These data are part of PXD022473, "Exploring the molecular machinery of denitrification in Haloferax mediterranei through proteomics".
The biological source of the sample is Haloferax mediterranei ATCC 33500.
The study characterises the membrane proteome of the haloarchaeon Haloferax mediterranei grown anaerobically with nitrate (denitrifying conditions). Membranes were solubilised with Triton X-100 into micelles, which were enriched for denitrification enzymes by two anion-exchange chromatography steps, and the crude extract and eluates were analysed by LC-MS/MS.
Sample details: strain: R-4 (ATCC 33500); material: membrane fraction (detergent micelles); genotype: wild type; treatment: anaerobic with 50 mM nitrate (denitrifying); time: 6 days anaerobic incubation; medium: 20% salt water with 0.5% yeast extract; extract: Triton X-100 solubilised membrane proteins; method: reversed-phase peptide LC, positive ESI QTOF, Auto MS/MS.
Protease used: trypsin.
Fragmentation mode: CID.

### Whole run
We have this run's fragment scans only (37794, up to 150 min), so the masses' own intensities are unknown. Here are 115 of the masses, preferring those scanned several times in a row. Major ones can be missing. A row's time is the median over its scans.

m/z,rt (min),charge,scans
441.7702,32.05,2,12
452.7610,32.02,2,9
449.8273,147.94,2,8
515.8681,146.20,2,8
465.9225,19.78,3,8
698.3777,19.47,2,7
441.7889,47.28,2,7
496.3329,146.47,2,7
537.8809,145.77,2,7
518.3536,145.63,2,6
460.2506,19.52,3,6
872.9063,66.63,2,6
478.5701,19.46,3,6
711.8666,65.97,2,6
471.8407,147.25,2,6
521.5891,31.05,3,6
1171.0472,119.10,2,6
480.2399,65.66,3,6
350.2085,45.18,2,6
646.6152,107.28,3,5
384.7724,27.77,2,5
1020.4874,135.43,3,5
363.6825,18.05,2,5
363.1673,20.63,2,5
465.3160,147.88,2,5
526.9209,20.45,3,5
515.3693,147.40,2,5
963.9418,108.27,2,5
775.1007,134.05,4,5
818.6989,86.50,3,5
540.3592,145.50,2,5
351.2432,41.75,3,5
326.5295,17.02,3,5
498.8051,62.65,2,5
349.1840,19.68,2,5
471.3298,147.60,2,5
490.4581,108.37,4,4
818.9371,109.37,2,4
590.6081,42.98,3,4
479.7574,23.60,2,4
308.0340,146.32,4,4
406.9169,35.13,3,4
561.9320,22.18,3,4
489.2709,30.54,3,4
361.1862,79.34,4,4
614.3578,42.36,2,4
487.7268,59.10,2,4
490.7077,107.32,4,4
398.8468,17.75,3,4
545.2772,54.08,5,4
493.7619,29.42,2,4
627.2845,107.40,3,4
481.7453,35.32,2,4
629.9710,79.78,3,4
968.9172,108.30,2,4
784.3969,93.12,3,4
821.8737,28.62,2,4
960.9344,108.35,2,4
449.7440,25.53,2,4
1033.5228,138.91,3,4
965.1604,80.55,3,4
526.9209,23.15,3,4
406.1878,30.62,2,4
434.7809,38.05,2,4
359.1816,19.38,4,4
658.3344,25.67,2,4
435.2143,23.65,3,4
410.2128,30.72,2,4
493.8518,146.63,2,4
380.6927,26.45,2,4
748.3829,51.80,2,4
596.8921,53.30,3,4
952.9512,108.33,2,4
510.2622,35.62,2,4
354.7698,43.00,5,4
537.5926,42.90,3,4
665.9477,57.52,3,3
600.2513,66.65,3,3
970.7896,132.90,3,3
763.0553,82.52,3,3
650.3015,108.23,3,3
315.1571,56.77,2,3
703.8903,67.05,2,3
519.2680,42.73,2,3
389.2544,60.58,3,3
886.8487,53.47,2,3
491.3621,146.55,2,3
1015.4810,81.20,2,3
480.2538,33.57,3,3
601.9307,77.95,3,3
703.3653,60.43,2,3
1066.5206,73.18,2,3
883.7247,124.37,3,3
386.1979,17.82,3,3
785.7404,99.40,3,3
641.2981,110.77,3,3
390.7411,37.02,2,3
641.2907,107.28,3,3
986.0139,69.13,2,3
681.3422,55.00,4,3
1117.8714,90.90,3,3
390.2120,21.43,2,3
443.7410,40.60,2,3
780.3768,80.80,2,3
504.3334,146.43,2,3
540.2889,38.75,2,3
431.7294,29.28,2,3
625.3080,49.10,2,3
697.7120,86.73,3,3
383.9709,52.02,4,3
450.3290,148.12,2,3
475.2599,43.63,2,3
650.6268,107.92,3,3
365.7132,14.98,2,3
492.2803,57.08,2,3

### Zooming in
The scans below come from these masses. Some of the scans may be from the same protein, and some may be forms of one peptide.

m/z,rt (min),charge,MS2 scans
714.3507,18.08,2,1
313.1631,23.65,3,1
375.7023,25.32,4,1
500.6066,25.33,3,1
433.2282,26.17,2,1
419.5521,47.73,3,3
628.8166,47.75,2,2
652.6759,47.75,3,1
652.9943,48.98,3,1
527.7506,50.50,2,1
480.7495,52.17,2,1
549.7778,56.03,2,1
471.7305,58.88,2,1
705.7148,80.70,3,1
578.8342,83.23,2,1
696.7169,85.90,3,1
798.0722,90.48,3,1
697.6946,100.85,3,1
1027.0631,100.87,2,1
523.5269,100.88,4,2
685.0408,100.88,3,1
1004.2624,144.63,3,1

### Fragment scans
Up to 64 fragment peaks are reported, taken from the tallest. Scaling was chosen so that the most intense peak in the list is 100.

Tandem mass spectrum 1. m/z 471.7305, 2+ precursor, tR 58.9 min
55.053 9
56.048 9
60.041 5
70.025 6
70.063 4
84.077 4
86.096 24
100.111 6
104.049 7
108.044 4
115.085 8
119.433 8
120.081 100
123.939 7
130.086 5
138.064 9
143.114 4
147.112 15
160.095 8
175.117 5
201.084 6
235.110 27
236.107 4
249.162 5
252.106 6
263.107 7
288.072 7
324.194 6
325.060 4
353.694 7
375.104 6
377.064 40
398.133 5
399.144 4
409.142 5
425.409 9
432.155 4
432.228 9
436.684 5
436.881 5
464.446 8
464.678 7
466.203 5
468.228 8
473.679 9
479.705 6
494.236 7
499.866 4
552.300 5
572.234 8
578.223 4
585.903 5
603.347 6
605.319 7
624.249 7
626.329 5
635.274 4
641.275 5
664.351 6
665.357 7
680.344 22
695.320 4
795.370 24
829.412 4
First choice: FDEWFAK
Estimated confidence: 90%
Close rivals: n/a
Source protein: FAD-dependent oxidoreductase (fixC, I3R5W1)
Peak identities: 120.081 Imm-F, 235.110 a2, 795.370 y6, 680.344 y5, 147.112 y1, 263.107 b2, 130.086 y1-NH3, 578.223 b4

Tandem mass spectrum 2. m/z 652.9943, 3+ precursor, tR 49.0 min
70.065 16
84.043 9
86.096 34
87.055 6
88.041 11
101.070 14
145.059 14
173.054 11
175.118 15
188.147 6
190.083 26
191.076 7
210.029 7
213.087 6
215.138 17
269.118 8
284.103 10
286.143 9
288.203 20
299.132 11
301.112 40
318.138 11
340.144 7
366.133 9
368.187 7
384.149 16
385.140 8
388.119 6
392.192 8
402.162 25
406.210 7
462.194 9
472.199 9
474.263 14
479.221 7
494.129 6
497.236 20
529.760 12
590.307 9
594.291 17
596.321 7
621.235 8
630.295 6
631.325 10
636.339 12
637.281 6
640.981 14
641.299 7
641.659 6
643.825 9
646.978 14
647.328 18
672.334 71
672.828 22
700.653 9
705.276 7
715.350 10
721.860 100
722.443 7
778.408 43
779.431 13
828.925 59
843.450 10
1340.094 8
First choice: DGQTIVGVETDRPN(deam)GELR
Estimated confidence: 95%
Close rivals: n/a
Source protein: FAD-dependent oxidoreductase (fixC, I3R5W1)
Peak identities: 721.860 y13++, 672.334 y12++, 828.925 y15++, 778.408 y14++, 301.112 b3, 86.096 Imm-L/I, 402.162 b4, 288.203 y2, 497.236 b5-H2O, 215.138 TI internal, 594.291 y10++, 384.149 b4-H2O, 70.065 Imm-P, 175.118 y1, 474.263 y4, 145.059 a2, 101.070 Imm-Q, 646.978 precursor-H2O+++, 529.760 y9++, 173.054 b2, 88.041 a1, 84.043 Imm-E-H2O, 643.825 y11++, 286.143 y5-H2O++, 385.140 b4-NH3, 213.087 PN(deam) internal

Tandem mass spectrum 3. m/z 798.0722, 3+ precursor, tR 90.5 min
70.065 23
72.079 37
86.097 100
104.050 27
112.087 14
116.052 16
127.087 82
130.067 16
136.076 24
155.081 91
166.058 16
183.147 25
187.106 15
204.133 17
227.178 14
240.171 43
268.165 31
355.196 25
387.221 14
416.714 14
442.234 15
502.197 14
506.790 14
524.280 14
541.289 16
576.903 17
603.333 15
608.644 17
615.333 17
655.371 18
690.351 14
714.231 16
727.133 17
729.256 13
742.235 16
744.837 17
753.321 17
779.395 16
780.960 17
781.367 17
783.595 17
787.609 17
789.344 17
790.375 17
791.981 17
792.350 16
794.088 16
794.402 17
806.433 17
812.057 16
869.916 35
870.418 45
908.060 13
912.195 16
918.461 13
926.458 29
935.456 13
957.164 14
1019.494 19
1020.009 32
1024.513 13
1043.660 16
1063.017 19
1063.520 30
First choice: GPISSVIPWAVHDDLPTYGPDR
Estimated confidence: 90%
Close rivals: n/a
Source protein: Twin-arginine translocation signal domain-containing protein (E6P09_18190, A0A4P8P8J8)
Peak identities: 86.097 Imm-L/I, 155.081 b2, 127.087 a2, 870.418 y15++ iso1, 240.171 a3, 72.079 Imm-V, 869.916 y15++, 268.165 b3, 1063.520 y19++ iso1, 926.458 y16++, 355.196 b4, 136.076 Imm-Y, 70.065 Imm-P, 1063.017 y19++, 1019.494 y18++, 794.402 b15++, 541.289 b6, 442.234 b5, 187.106 SV internal, 112.087 Imm-R-NH3, 387.221 ISSV internal, 918.461 y8

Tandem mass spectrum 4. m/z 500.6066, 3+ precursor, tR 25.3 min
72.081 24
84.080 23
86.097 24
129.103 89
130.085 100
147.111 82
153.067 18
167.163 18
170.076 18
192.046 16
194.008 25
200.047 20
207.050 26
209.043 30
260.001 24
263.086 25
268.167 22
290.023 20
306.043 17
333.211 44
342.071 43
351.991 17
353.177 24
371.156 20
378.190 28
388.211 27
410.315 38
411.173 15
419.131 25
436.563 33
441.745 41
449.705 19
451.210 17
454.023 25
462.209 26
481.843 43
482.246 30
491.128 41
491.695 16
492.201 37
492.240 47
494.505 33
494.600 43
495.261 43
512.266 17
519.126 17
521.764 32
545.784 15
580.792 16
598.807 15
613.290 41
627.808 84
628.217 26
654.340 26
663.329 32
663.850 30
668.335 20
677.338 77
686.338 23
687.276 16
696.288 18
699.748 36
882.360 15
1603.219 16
First choice: ERPDREDVAVSVK
Estimated confidence: 90%
Close rivals: n/a
Source protein: FAD-dependent oxidoreductase (fixC, I3R5W1)
Peak identities: 130.085 y1-NH3, 129.103 y1-H2O, 627.808 b11++, 147.111 y1, 677.338 b12++, 333.211 y3, 494.600 precursor-H2O+++, 654.340 b5, 72.081 Imm-V, 84.080 Imm-K-NH3, 668.335 b12-H2O++, 449.705 b7++, 598.807 y11-H2O++

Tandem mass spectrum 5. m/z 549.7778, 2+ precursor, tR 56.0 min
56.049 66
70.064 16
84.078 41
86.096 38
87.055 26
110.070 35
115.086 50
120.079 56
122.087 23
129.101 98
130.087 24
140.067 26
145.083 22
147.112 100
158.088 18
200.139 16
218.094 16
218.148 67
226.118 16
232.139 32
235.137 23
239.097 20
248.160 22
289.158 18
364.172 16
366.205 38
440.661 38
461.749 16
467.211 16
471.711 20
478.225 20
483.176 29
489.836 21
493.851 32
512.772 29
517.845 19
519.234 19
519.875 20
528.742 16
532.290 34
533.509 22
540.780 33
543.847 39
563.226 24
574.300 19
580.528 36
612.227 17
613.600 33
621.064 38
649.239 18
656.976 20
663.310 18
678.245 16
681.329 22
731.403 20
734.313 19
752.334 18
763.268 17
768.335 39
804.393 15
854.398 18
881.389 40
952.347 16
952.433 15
First choice: RFDEWFAK
Estimated confidence: 90%
Close rivals: n/a
Source protein: FAD-dependent oxidoreductase (fixC, I3R5W1)
Peak identities: 147.112 y1, 129.101 y1-H2O, 218.148 y2, 120.079 Imm-F, 881.389 b6, 130.087 y1-NH3, 471.711 y7++, 734.313 b5, 663.310 y5-NH3, 200.139 y2-H2O, 952.433 b7

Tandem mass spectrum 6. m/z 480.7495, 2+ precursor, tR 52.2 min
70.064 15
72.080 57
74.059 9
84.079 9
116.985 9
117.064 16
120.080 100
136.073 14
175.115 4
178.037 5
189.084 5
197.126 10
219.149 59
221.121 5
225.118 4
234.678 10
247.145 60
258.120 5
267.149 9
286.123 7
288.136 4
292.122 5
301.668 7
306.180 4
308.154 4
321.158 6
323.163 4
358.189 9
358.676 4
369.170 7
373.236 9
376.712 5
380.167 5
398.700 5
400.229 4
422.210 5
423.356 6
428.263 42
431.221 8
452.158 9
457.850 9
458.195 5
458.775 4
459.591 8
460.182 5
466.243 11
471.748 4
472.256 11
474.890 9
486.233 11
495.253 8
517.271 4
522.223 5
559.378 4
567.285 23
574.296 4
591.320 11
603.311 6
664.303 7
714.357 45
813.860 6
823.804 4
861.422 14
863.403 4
First choice: VFFTGAYR
Estimated confidence: 98%
Close rivals: n/a
Source protein: Probable respiratory nitrate reductase subunit cytochrome b-561 (narC, I3R9N1)
Peak identities: 120.080 Imm-F, 247.145 b2, 219.149 a2, 72.080 Imm-V, 714.357 y6, 567.285 y5, 136.073 Imm-Y, 861.422 y7, 466.243 y4, 74.059 Imm-T, 431.221 y7++, 495.253 b4, 321.158 y2-NH3, 422.210 y7-H2O++, 471.748 precursor-H2O++

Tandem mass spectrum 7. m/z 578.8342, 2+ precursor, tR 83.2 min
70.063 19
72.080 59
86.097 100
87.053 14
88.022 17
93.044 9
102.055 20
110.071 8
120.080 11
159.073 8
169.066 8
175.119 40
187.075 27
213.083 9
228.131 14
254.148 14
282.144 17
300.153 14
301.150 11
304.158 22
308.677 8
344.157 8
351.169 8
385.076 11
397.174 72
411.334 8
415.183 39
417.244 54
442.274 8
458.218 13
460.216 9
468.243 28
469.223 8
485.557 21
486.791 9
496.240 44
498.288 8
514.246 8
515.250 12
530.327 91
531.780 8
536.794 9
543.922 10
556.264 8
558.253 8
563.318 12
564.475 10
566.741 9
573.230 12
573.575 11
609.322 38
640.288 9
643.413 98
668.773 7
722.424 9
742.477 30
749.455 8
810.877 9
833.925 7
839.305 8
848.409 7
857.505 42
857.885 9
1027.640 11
First choice: EGLDVLLLER
Estimated confidence: 99%
Close rivals: n/a
Source protein: FAD-dependent oxidoreductase (fixC, I3R5W1)
Peak identities: 86.097 Imm-L/I, 643.413 y5, 530.327 y4, 397.174 b4-H2O, 72.080 Imm-V, 417.244 y3, 496.240 b5-H2O, 857.505 y7, 175.119 y1, 415.183 b4, 609.322 b6-H2O, 742.477 y6, 187.075 b2, 304.158 y2, 102.055 a1, 282.144 b3-H2O, 300.153 b3, 514.246 b5

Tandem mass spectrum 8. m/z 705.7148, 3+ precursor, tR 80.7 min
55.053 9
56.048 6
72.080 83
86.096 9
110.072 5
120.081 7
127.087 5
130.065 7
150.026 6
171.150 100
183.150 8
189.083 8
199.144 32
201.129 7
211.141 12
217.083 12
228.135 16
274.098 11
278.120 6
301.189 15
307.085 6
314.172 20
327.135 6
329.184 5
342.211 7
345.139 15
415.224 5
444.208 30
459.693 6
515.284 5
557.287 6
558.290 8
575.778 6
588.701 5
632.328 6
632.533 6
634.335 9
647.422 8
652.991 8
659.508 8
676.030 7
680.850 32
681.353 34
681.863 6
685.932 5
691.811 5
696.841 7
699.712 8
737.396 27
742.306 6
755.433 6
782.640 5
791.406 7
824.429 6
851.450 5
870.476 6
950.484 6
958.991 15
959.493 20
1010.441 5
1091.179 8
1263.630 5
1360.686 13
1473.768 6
First choice: VVDTGAVIPLYYNEHVLGR
Estimated confidence: 90%
Close rivals: n/a
Source protein: Twin-arginine translocation signal domain-containing protein (E6P09_18190, A0A4P8P8J8)
Peak identities: 171.150 a2, 72.080 Imm-V, 681.353 y11++ iso1, 199.144 b2, 680.850 y11++, 737.396 y12++, 314.172 b3, 959.493 y17++ iso1, 345.139 DTGA internal, 958.991 y17++, 1360.686 y11, 211.141 IP internal, 86.096 Imm-L/I, 699.712 precursor-H2O+++, 183.150 IP-CO internal, 755.433 b8, 632.328 y10++, 575.778 y9++, 950.484 y17-NH3++, 1473.768 y12, 824.429 y7, 110.072 Imm-H, 1263.630 y10, 415.224 b4

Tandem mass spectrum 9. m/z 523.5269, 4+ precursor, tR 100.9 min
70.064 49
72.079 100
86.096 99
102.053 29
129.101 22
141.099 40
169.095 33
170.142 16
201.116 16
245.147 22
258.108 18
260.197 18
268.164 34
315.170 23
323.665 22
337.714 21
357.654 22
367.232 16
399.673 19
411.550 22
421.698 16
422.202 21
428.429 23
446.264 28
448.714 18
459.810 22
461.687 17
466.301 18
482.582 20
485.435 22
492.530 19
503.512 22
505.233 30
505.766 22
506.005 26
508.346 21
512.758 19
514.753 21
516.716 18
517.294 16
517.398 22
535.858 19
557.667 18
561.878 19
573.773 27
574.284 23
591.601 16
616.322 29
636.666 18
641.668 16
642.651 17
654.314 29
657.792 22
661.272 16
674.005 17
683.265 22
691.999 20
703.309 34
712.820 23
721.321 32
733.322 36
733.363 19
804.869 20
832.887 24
First choice: APVVVLAEGANSLVSEAADLK plus a potassium ion in place of a proton (+37.956 Da), site not determined
Estimated confidence: 40%
Close rivals: other, 60%
Source protein: FAD-dependent oxidoreductase (fixC, I3R5W1), if the peptide is right
Peak identities: 72.079 Imm-V, 86.096 Imm-L/I, 70.064 Imm-P, 141.099 a2, 268.164 b3, 169.095 b2, 721.321 y14++, 446.264 y4, 712.820 y14-NH3++, 129.101 y1-H2O, 508.346 PVVVL internal, 804.869 y16-NH3++, 733.363 y7, 466.301 b5, 260.197 y2, 258.108 AAD internal, 367.232 b4, 517.294 y5

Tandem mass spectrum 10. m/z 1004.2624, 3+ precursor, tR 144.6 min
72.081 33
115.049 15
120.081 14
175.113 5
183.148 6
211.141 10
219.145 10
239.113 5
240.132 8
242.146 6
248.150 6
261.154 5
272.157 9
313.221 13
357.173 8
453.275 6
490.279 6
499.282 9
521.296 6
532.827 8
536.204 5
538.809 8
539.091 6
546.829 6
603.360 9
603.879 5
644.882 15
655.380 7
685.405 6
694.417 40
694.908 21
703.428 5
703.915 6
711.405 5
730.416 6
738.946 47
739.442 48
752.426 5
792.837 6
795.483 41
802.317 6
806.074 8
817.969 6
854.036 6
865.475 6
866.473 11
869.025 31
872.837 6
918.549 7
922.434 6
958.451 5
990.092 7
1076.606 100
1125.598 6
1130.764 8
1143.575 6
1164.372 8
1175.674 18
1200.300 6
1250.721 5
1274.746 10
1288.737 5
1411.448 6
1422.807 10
First choice: ALGVGTGVINPILTVALFVVPIGSGLLTYR
Estimated confidence: 90%
Close rivals: n/a
Source protein: Probable respiratory nitrate reductase subunit cytochrome b-561 (narC, I3R9N1)
Peak identities: 1076.606 y10, 72.081 Imm-V, 1175.674 y11, 120.081 Imm-F, 866.473 y8, 1274.746 y12, 499.282 b6, 272.157 TVA internal, 538.809 y10++, 655.380 b8, 490.279 y9++, 242.146 b3, 865.475 b10-NH3, 711.405 y13++, 1288.737 b14-H2O

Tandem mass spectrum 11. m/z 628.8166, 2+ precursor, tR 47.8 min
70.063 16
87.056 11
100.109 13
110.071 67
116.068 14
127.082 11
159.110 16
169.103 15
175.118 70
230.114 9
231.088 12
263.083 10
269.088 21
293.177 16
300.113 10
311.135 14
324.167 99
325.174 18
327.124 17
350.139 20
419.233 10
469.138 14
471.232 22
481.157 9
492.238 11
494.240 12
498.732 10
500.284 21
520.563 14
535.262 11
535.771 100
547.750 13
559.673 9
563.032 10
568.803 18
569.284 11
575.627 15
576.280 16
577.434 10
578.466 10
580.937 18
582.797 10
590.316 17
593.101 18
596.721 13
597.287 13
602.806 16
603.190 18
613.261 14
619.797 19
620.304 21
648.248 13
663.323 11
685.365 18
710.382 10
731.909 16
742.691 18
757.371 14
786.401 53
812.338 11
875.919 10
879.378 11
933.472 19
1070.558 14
First choice: SVHFTANPLDR
Estimated confidence: 90%
Close rivals: n/a
Source protein: Probable respiratory nitrate reductase subunit cytochrome b-561 (narC, I3R9N1)
Peak identities: 535.771 y9++, 324.167 b3, 175.118 y1, 110.071 Imm-H, 786.401 y7, 471.232 b4, 500.284 y4, 620.304 precursor-NH3++, 933.472 y8, 685.365 y6, 70.063 Imm-P, 159.110 a2, 757.371 b7, 1070.558 y9, 87.056 Imm-N

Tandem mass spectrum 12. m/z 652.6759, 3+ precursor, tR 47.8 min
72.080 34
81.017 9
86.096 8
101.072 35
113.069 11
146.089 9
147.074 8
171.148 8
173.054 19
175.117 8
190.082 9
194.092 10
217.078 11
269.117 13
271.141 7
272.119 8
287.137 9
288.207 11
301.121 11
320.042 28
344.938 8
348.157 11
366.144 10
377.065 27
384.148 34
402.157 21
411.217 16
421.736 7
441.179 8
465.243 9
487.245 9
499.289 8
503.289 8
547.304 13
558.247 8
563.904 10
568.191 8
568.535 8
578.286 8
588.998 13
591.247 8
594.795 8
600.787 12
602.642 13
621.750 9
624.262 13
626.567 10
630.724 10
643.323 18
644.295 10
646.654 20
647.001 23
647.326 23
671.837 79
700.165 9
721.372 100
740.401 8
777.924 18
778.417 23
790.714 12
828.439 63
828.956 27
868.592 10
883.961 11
Against scan 2, the neutral mass is about 0.96 Da lighter. Shared peaks include that scan's b2, b4, y1 and y2. Moved by the same mass, divided by the ion's charge: scan 2's y13++ to 721.372, y14++ to 777.924, y15++ to 828.439.
First choice: DGQTIVGVETDRPNGELR
Estimated confidence: 90%
Close rivals: n/a
Source protein: FAD-dependent oxidoreductase (fixC, I3R5W1)
Peak identities: 721.372 y13++, 671.837 y12++, 828.439 y15++, 101.072 Imm-Q, 384.148 b4-H2O, 72.080 Imm-V, 647.001 precursor-NH3+++, 402.157 b4, 646.654 precursor-H2O+++, 173.054 b2, 777.924 y14++, 643.323 y11++, 288.207 y2, 883.961 y16-NH3++, 175.117 y1, 86.096 Imm-L/I

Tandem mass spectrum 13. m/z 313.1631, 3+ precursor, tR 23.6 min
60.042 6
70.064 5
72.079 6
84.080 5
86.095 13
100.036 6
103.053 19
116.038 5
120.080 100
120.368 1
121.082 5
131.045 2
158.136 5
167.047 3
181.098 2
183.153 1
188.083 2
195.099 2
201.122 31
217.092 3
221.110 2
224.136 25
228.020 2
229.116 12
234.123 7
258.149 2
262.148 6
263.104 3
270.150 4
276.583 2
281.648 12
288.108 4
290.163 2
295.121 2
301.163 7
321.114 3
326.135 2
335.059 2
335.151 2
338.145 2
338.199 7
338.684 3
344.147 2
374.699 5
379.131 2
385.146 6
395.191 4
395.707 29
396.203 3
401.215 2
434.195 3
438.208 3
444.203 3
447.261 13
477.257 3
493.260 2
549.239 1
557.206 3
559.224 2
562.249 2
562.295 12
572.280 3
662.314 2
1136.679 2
First choice: FDLDSGRK
Estimated confidence: 90%
Close rivals: n/a
Source protein: Probable respiratory nitrate reductase subunit cytochrome b-561 (narC, I3R9N1)
Peak identities: 120.080 Imm-F, 201.122 DL-CO internal, 395.707 y7++, 224.136 y4++, 86.095 Imm-L/I, 447.261 y4, 562.295 y5, 281.648 y5++, 229.116 DL internal, 338.199 y6++, 301.163 SGR internal, 84.080 Imm-K-NH3, 121.082 Imm-F iso1, 263.104 b2, 344.147 DLD internal

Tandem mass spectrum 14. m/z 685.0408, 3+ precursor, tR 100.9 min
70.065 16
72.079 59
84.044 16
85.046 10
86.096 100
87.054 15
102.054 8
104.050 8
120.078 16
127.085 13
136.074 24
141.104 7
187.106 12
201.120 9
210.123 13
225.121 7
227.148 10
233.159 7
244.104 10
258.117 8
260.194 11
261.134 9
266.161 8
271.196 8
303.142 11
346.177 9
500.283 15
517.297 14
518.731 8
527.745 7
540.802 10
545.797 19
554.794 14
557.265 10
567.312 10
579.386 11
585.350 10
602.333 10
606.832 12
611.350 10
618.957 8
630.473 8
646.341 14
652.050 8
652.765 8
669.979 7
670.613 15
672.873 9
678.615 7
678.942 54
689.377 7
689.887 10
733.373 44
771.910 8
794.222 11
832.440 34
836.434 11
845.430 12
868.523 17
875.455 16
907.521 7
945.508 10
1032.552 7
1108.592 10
First choice: APVVVLAEGANSLVSEAADLK
Estimated confidence: 90%
Close rivals: n/a
Source protein: FAD-dependent oxidoreductase (fixC, I3R5W1)
Peak identities: 86.096 Imm-L/I, 72.079 Imm-V, 733.373 y7, 832.440 y8, 70.065 Imm-P, 84.044 Imm-E-H2O, 87.054 Imm-N, 517.297 y5, 646.341 y6, 260.194 y2, 579.386 b6, 945.508 y9, 1108.592 b12, 102.054 Imm-E, 907.521 b10, 1032.552 y10, 141.104 a2

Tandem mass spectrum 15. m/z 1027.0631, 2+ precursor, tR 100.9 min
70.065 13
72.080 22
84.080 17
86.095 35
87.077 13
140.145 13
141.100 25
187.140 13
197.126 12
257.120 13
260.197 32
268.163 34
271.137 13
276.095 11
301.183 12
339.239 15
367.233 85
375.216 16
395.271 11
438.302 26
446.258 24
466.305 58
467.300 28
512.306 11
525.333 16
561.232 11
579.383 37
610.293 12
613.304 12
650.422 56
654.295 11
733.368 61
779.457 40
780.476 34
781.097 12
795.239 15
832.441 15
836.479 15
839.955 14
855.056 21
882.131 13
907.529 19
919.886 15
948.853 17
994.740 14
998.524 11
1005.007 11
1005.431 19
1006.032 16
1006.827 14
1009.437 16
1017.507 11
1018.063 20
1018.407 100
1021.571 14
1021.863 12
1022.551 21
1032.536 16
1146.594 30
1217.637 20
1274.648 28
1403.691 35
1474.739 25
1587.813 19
The same neutral mass as scan 14, in a different charge state and at about the same time. The peaks in common include that scan's b6, b10, y2, y7, y8 and y10.
First choice: APVVVLAEGANSLVSEAADLK
Estimated confidence: 98%
Close rivals: n/a
Source protein: FAD-dependent oxidoreductase (fixC, I3R5W1)
Peak identities: 367.233 b4, 733.368 y7, 466.305 b5, 650.422 b7, 779.457 b8, 579.383 b6, 1403.691 y14, 86.095 Imm-L/I, 268.163 b3, 260.197 y2, 1146.594 y11, 1274.648 y13, 438.302 a5, 141.100 a2, 1474.739 y15, 446.258 y4, 72.080 Imm-V, 1018.063 precursor-H2O++, 1217.637 y12, 907.529 b10, 1587.813 y16, 84.080 Imm-K-NH3, 375.216 y3, 1032.536 y10, 836.479 b9, 832.441 y8, 339.239 a4, 1021.571 b11, 70.065 Imm-P, 197.126 PV internal

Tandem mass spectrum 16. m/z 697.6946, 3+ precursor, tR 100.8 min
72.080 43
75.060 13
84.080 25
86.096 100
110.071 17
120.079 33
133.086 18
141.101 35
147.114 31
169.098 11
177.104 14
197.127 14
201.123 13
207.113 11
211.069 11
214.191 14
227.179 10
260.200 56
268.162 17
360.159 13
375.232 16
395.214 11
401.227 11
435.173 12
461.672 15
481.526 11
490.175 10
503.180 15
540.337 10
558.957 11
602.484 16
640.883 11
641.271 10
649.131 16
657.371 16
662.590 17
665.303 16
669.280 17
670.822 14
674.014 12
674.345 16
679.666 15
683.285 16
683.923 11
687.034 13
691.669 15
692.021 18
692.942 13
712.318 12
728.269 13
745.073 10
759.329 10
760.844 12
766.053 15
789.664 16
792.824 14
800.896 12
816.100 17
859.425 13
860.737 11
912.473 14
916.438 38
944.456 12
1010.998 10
First choice: no reliable match

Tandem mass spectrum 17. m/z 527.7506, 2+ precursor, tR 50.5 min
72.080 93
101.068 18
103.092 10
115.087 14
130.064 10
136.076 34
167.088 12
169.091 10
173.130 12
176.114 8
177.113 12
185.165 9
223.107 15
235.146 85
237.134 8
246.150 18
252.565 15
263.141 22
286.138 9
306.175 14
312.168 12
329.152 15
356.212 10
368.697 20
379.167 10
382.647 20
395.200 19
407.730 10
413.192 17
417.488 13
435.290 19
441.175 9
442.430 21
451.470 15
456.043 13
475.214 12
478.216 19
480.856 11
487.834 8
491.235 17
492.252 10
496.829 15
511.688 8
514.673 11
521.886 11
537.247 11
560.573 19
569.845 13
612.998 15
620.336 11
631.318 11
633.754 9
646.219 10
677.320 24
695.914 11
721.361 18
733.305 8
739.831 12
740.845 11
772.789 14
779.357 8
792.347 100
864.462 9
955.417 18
First choice: VYDWMNAR
Estimated confidence: 90%
Close rivals: n/a
Source protein: Probable respiratory nitrate reductase subunit cytochrome b-561 (narC, I3R9N1)
Peak identities: 792.347 y6, 72.080 Imm-V, 235.146 a2, 136.076 Imm-Y, 677.320 y5, 263.141 b2, 478.216 y7++, 955.417 y7, 491.235 y4

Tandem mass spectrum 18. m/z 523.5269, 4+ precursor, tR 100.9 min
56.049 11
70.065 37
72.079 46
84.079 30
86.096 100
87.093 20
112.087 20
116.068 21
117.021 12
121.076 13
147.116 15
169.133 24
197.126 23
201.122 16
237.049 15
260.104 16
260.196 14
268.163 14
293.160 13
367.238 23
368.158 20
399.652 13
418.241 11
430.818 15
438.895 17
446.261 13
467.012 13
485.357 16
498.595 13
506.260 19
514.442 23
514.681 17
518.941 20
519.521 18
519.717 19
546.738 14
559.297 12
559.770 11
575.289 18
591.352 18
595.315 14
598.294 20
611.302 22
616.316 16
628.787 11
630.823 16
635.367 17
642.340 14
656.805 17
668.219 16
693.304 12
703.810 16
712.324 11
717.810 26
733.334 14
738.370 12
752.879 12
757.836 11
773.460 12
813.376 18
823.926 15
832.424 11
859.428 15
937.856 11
First choice: unknown

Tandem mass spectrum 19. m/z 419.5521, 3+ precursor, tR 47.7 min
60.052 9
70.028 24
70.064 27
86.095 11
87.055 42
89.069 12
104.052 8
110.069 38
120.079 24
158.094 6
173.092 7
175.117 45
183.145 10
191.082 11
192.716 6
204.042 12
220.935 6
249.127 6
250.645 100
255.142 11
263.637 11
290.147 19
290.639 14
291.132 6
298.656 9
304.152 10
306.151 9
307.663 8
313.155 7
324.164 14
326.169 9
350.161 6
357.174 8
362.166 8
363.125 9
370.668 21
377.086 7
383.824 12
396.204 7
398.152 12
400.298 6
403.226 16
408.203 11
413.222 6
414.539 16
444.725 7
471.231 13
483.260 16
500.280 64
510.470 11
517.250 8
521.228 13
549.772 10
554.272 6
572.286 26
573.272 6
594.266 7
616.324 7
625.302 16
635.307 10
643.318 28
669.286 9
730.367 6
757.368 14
Same neutral mass as scan 11, in a different charge state and at about the same time. The peaks in common include scan 11's b3, b4, b7, y1 and y4.
First choice: SVHFTANPLDR
Estimated confidence: 99%
Close rivals: n/a
Source protein: Probable respiratory nitrate reductase subunit cytochrome b-561 (narC, I3R9N1)
Peak identities: 250.645 y4++, 500.280 y4, 175.117 y1, 87.055 Imm-N, 110.069 Imm-H, 643.318 b6, 70.064 Imm-P, 572.286 b5, 120.079 Imm-F, 370.668 b7-NH3++, 290.147 y2, 625.302 b6-H2O, 403.226 y3, 483.260 y4-NH3, 757.368 b7, 324.164 b3, 471.231 b4, 86.095 Imm-L/I, 306.151 b3-H2O, 298.656 y5-H2O++, 326.169 PLD internal, 307.663 y5++, 313.155 b6-H2O++, 173.092 TA internal, 554.272 b5-H2O, 158.094 y1-NH3

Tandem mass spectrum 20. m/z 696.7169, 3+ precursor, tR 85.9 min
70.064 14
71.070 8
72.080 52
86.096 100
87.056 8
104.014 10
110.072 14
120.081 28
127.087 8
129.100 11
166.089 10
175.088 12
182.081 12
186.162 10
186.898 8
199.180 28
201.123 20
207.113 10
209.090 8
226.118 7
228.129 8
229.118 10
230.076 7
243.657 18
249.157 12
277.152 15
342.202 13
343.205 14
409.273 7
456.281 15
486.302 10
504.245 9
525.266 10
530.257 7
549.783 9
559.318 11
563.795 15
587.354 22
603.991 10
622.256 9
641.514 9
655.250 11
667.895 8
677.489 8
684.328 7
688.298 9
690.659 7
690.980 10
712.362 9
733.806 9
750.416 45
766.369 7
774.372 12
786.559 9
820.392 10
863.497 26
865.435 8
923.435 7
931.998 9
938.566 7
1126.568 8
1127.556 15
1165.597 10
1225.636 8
First choice: GPAPGTK(carb)NVFGGVLYTPTIR
Estimated confidence: 30%
Close rivals: other, 70%
Source protein: FAD-dependent oxidoreductase (fixC, I3R5W1), if the peptide is right
Peak identities: 86.096 Imm-L/I, 72.080 Imm-V, 750.416 y6, 120.081 Imm-F, 863.497 y7, 587.354 y5, 243.657 y4++, 563.795 b12++, 70.064 Imm-P, 486.302 y4, 931.998 y17++, 127.087 a2, 1126.568 b12, 87.056 Imm-N, 1225.636 b13, 226.118 b3, 766.369 b8

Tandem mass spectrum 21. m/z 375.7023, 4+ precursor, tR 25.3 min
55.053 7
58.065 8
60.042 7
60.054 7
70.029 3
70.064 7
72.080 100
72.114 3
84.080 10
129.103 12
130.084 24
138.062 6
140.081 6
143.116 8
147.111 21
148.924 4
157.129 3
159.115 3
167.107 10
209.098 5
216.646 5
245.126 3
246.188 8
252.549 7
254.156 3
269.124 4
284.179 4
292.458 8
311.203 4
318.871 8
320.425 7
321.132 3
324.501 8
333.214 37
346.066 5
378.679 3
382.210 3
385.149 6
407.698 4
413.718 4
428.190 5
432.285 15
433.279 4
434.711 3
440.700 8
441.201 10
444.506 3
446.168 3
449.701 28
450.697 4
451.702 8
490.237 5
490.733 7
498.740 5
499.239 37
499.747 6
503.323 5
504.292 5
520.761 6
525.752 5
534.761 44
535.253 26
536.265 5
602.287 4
Same neutral mass as scan 4, in a different charge state and at about the same time. Recurring here: that scan's b7++, y1 and y3.
First choice: ERPDREDVAVSVK
Estimated confidence: 90%
Close rivals: n/a
Source protein: FAD-dependent oxidoreductase (fixC, I3R5W1)
Peak identities: 72.080 Imm-V, 534.761 b9++, 333.214 y3, 499.239 b8++, 449.701 b7++, 130.084 y1-NH3, 147.111 y1, 432.285 y4, 129.103 y1-H2O, 84.080 Imm-K-NH3, 440.700 b7-H2O++, 490.733 b8-NH3++, 70.064 Imm-P, 216.646 y4++, 525.752 b9-H2O++, 490.237 b8-H2O++, 503.323 y5, 269.124 b2-NH3

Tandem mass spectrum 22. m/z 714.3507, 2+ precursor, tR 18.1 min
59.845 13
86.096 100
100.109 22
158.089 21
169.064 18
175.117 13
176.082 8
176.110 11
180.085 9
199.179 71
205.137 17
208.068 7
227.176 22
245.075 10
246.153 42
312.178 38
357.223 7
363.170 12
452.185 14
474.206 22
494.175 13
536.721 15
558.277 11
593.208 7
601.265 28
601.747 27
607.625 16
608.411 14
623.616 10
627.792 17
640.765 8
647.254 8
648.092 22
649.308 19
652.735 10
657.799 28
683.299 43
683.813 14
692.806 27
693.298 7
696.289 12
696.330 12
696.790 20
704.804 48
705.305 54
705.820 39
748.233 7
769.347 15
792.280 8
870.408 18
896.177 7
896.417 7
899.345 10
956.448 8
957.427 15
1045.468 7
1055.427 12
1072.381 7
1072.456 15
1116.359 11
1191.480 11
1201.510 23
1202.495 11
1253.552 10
First choice: ILEDSTEQEHAR
Estimated confidence: 90%
Close rivals: n/a
Source protein: Probable respiratory nitrate reductase subunit cytochrome b-561 (narC, I3R9N1)
Peak identities: 86.096 Imm-L/I, 199.179 a2, 246.153 y2, 705.820 precursor-NH3++, 601.265 y10++, 657.799 y11++, 1201.510 y10, 227.176 b2, 158.089 y1-NH3, 870.408 y7, 769.347 y6, 1072.456 y9, 957.427 y8, 175.117 y1, 1055.427 y9-NH3, 558.277 b5, 1253.552 b11, 245.075 ED internal, 1045.468 b9

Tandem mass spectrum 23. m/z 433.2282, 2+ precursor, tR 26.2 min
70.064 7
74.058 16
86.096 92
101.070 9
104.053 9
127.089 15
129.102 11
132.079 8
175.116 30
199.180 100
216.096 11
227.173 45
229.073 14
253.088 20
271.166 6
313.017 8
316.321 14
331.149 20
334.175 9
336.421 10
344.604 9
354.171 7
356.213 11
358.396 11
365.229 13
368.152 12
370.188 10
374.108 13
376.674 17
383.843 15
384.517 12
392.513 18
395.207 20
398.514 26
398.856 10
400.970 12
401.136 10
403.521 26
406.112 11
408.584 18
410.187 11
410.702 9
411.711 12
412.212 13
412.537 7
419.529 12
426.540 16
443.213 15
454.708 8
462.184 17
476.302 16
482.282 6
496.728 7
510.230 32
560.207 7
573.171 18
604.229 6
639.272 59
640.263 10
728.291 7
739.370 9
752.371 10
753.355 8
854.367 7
First choice: LIEDGYR
Estimated confidence: 98%
Close rivals: n/a
Source protein: Twin-arginine translocation signal domain-containing protein (E6P09_18190, A0A4P8P8J8)
Peak identities: 199.180 a2, 86.096 Imm-L/I, 639.272 y5, 227.173 b2, 510.230 y4, 175.116 y1, 395.207 y3, 356.213 b3, 752.371 y6

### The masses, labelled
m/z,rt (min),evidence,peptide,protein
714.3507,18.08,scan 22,ILEDSTEQEHAR,narC
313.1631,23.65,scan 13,FDLDSGRK,narC
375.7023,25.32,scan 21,ERPDREDVAVSVK,fixC
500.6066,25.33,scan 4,ERPDREDVAVSVK,fixC
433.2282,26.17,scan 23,LIEDGYR,Twin-arginine translocation signal domain-containing protein (A0A4P8P8J8)
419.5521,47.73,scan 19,SVHFTANPLDR,narC
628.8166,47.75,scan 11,SVHFTANPLDR,narC
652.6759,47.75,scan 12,DGQTIVGVETDRPNGELR,fixC
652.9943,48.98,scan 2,DGQTIVGVETDRPN(deam)GELR,fixC
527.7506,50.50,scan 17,VYDWMNAR,narC
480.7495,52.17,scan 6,VFFTGAYR,narC
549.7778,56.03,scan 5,RFDEWFAK,fixC
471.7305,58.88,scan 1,FDEWFAK,fixC
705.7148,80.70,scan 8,VVDTGAVIPLYYNEHVLGR,Twin-arginine translocation signal domain-containing protein (A0A4P8P8J8)
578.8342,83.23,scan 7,EGLDVLLLER,fixC
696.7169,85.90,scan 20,GPAPGTK(carb)NVFGGVLYTPTIR (only a guess),"fixC, if the peptide is right"
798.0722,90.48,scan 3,GPISSVIPWAVHDDLPTYGPDR,Twin-arginine translocation signal domain-containing protein (A0A4P8P8J8)
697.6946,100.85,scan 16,unlabelled,-
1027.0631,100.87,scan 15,APVVVLAEGANSLVSEAADLK,fixC
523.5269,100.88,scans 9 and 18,"APVVVLAEGANSLVSEAADLK plus a potassium ion in place of a proton (+37.956 Da), site not determined (only a guess)","fixC, if the peptide is right"
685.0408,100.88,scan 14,APVVVLAEGANSLVSEAADLK,fixC
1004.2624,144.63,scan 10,ALGVGTGVINPILTVALFVVPIGSGLLTYR,narC

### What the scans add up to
- Scans 1, 2, 4, 5, 7, 12, 14, 15 and 21: 6 peptides of FAD-dependent oxidoreductase (fixC, I3R5W1). These scans cover residues 48-57, 130-137 and 158-209 of its 457 residues. Scans 9 and 20 may belong here too.
- Scans 3, 8 and 23: 3 peptides of Twin-arginine translocation signal domain-containing protein (E6P09_18190, A0A4P8P8J8). These scans cover residues 307-328, 443-449 and 467-485 of its 510 residues.
- Scans 6, 10, 11, 13, 17, 19 and 22: 6 peptides of Probable respiratory nitrate reductase subunit cytochrome b-561 (narC, I3R9N1). These scans cover residues 18-33, 132-139, 393-403 and 432-473 of its 485 residues.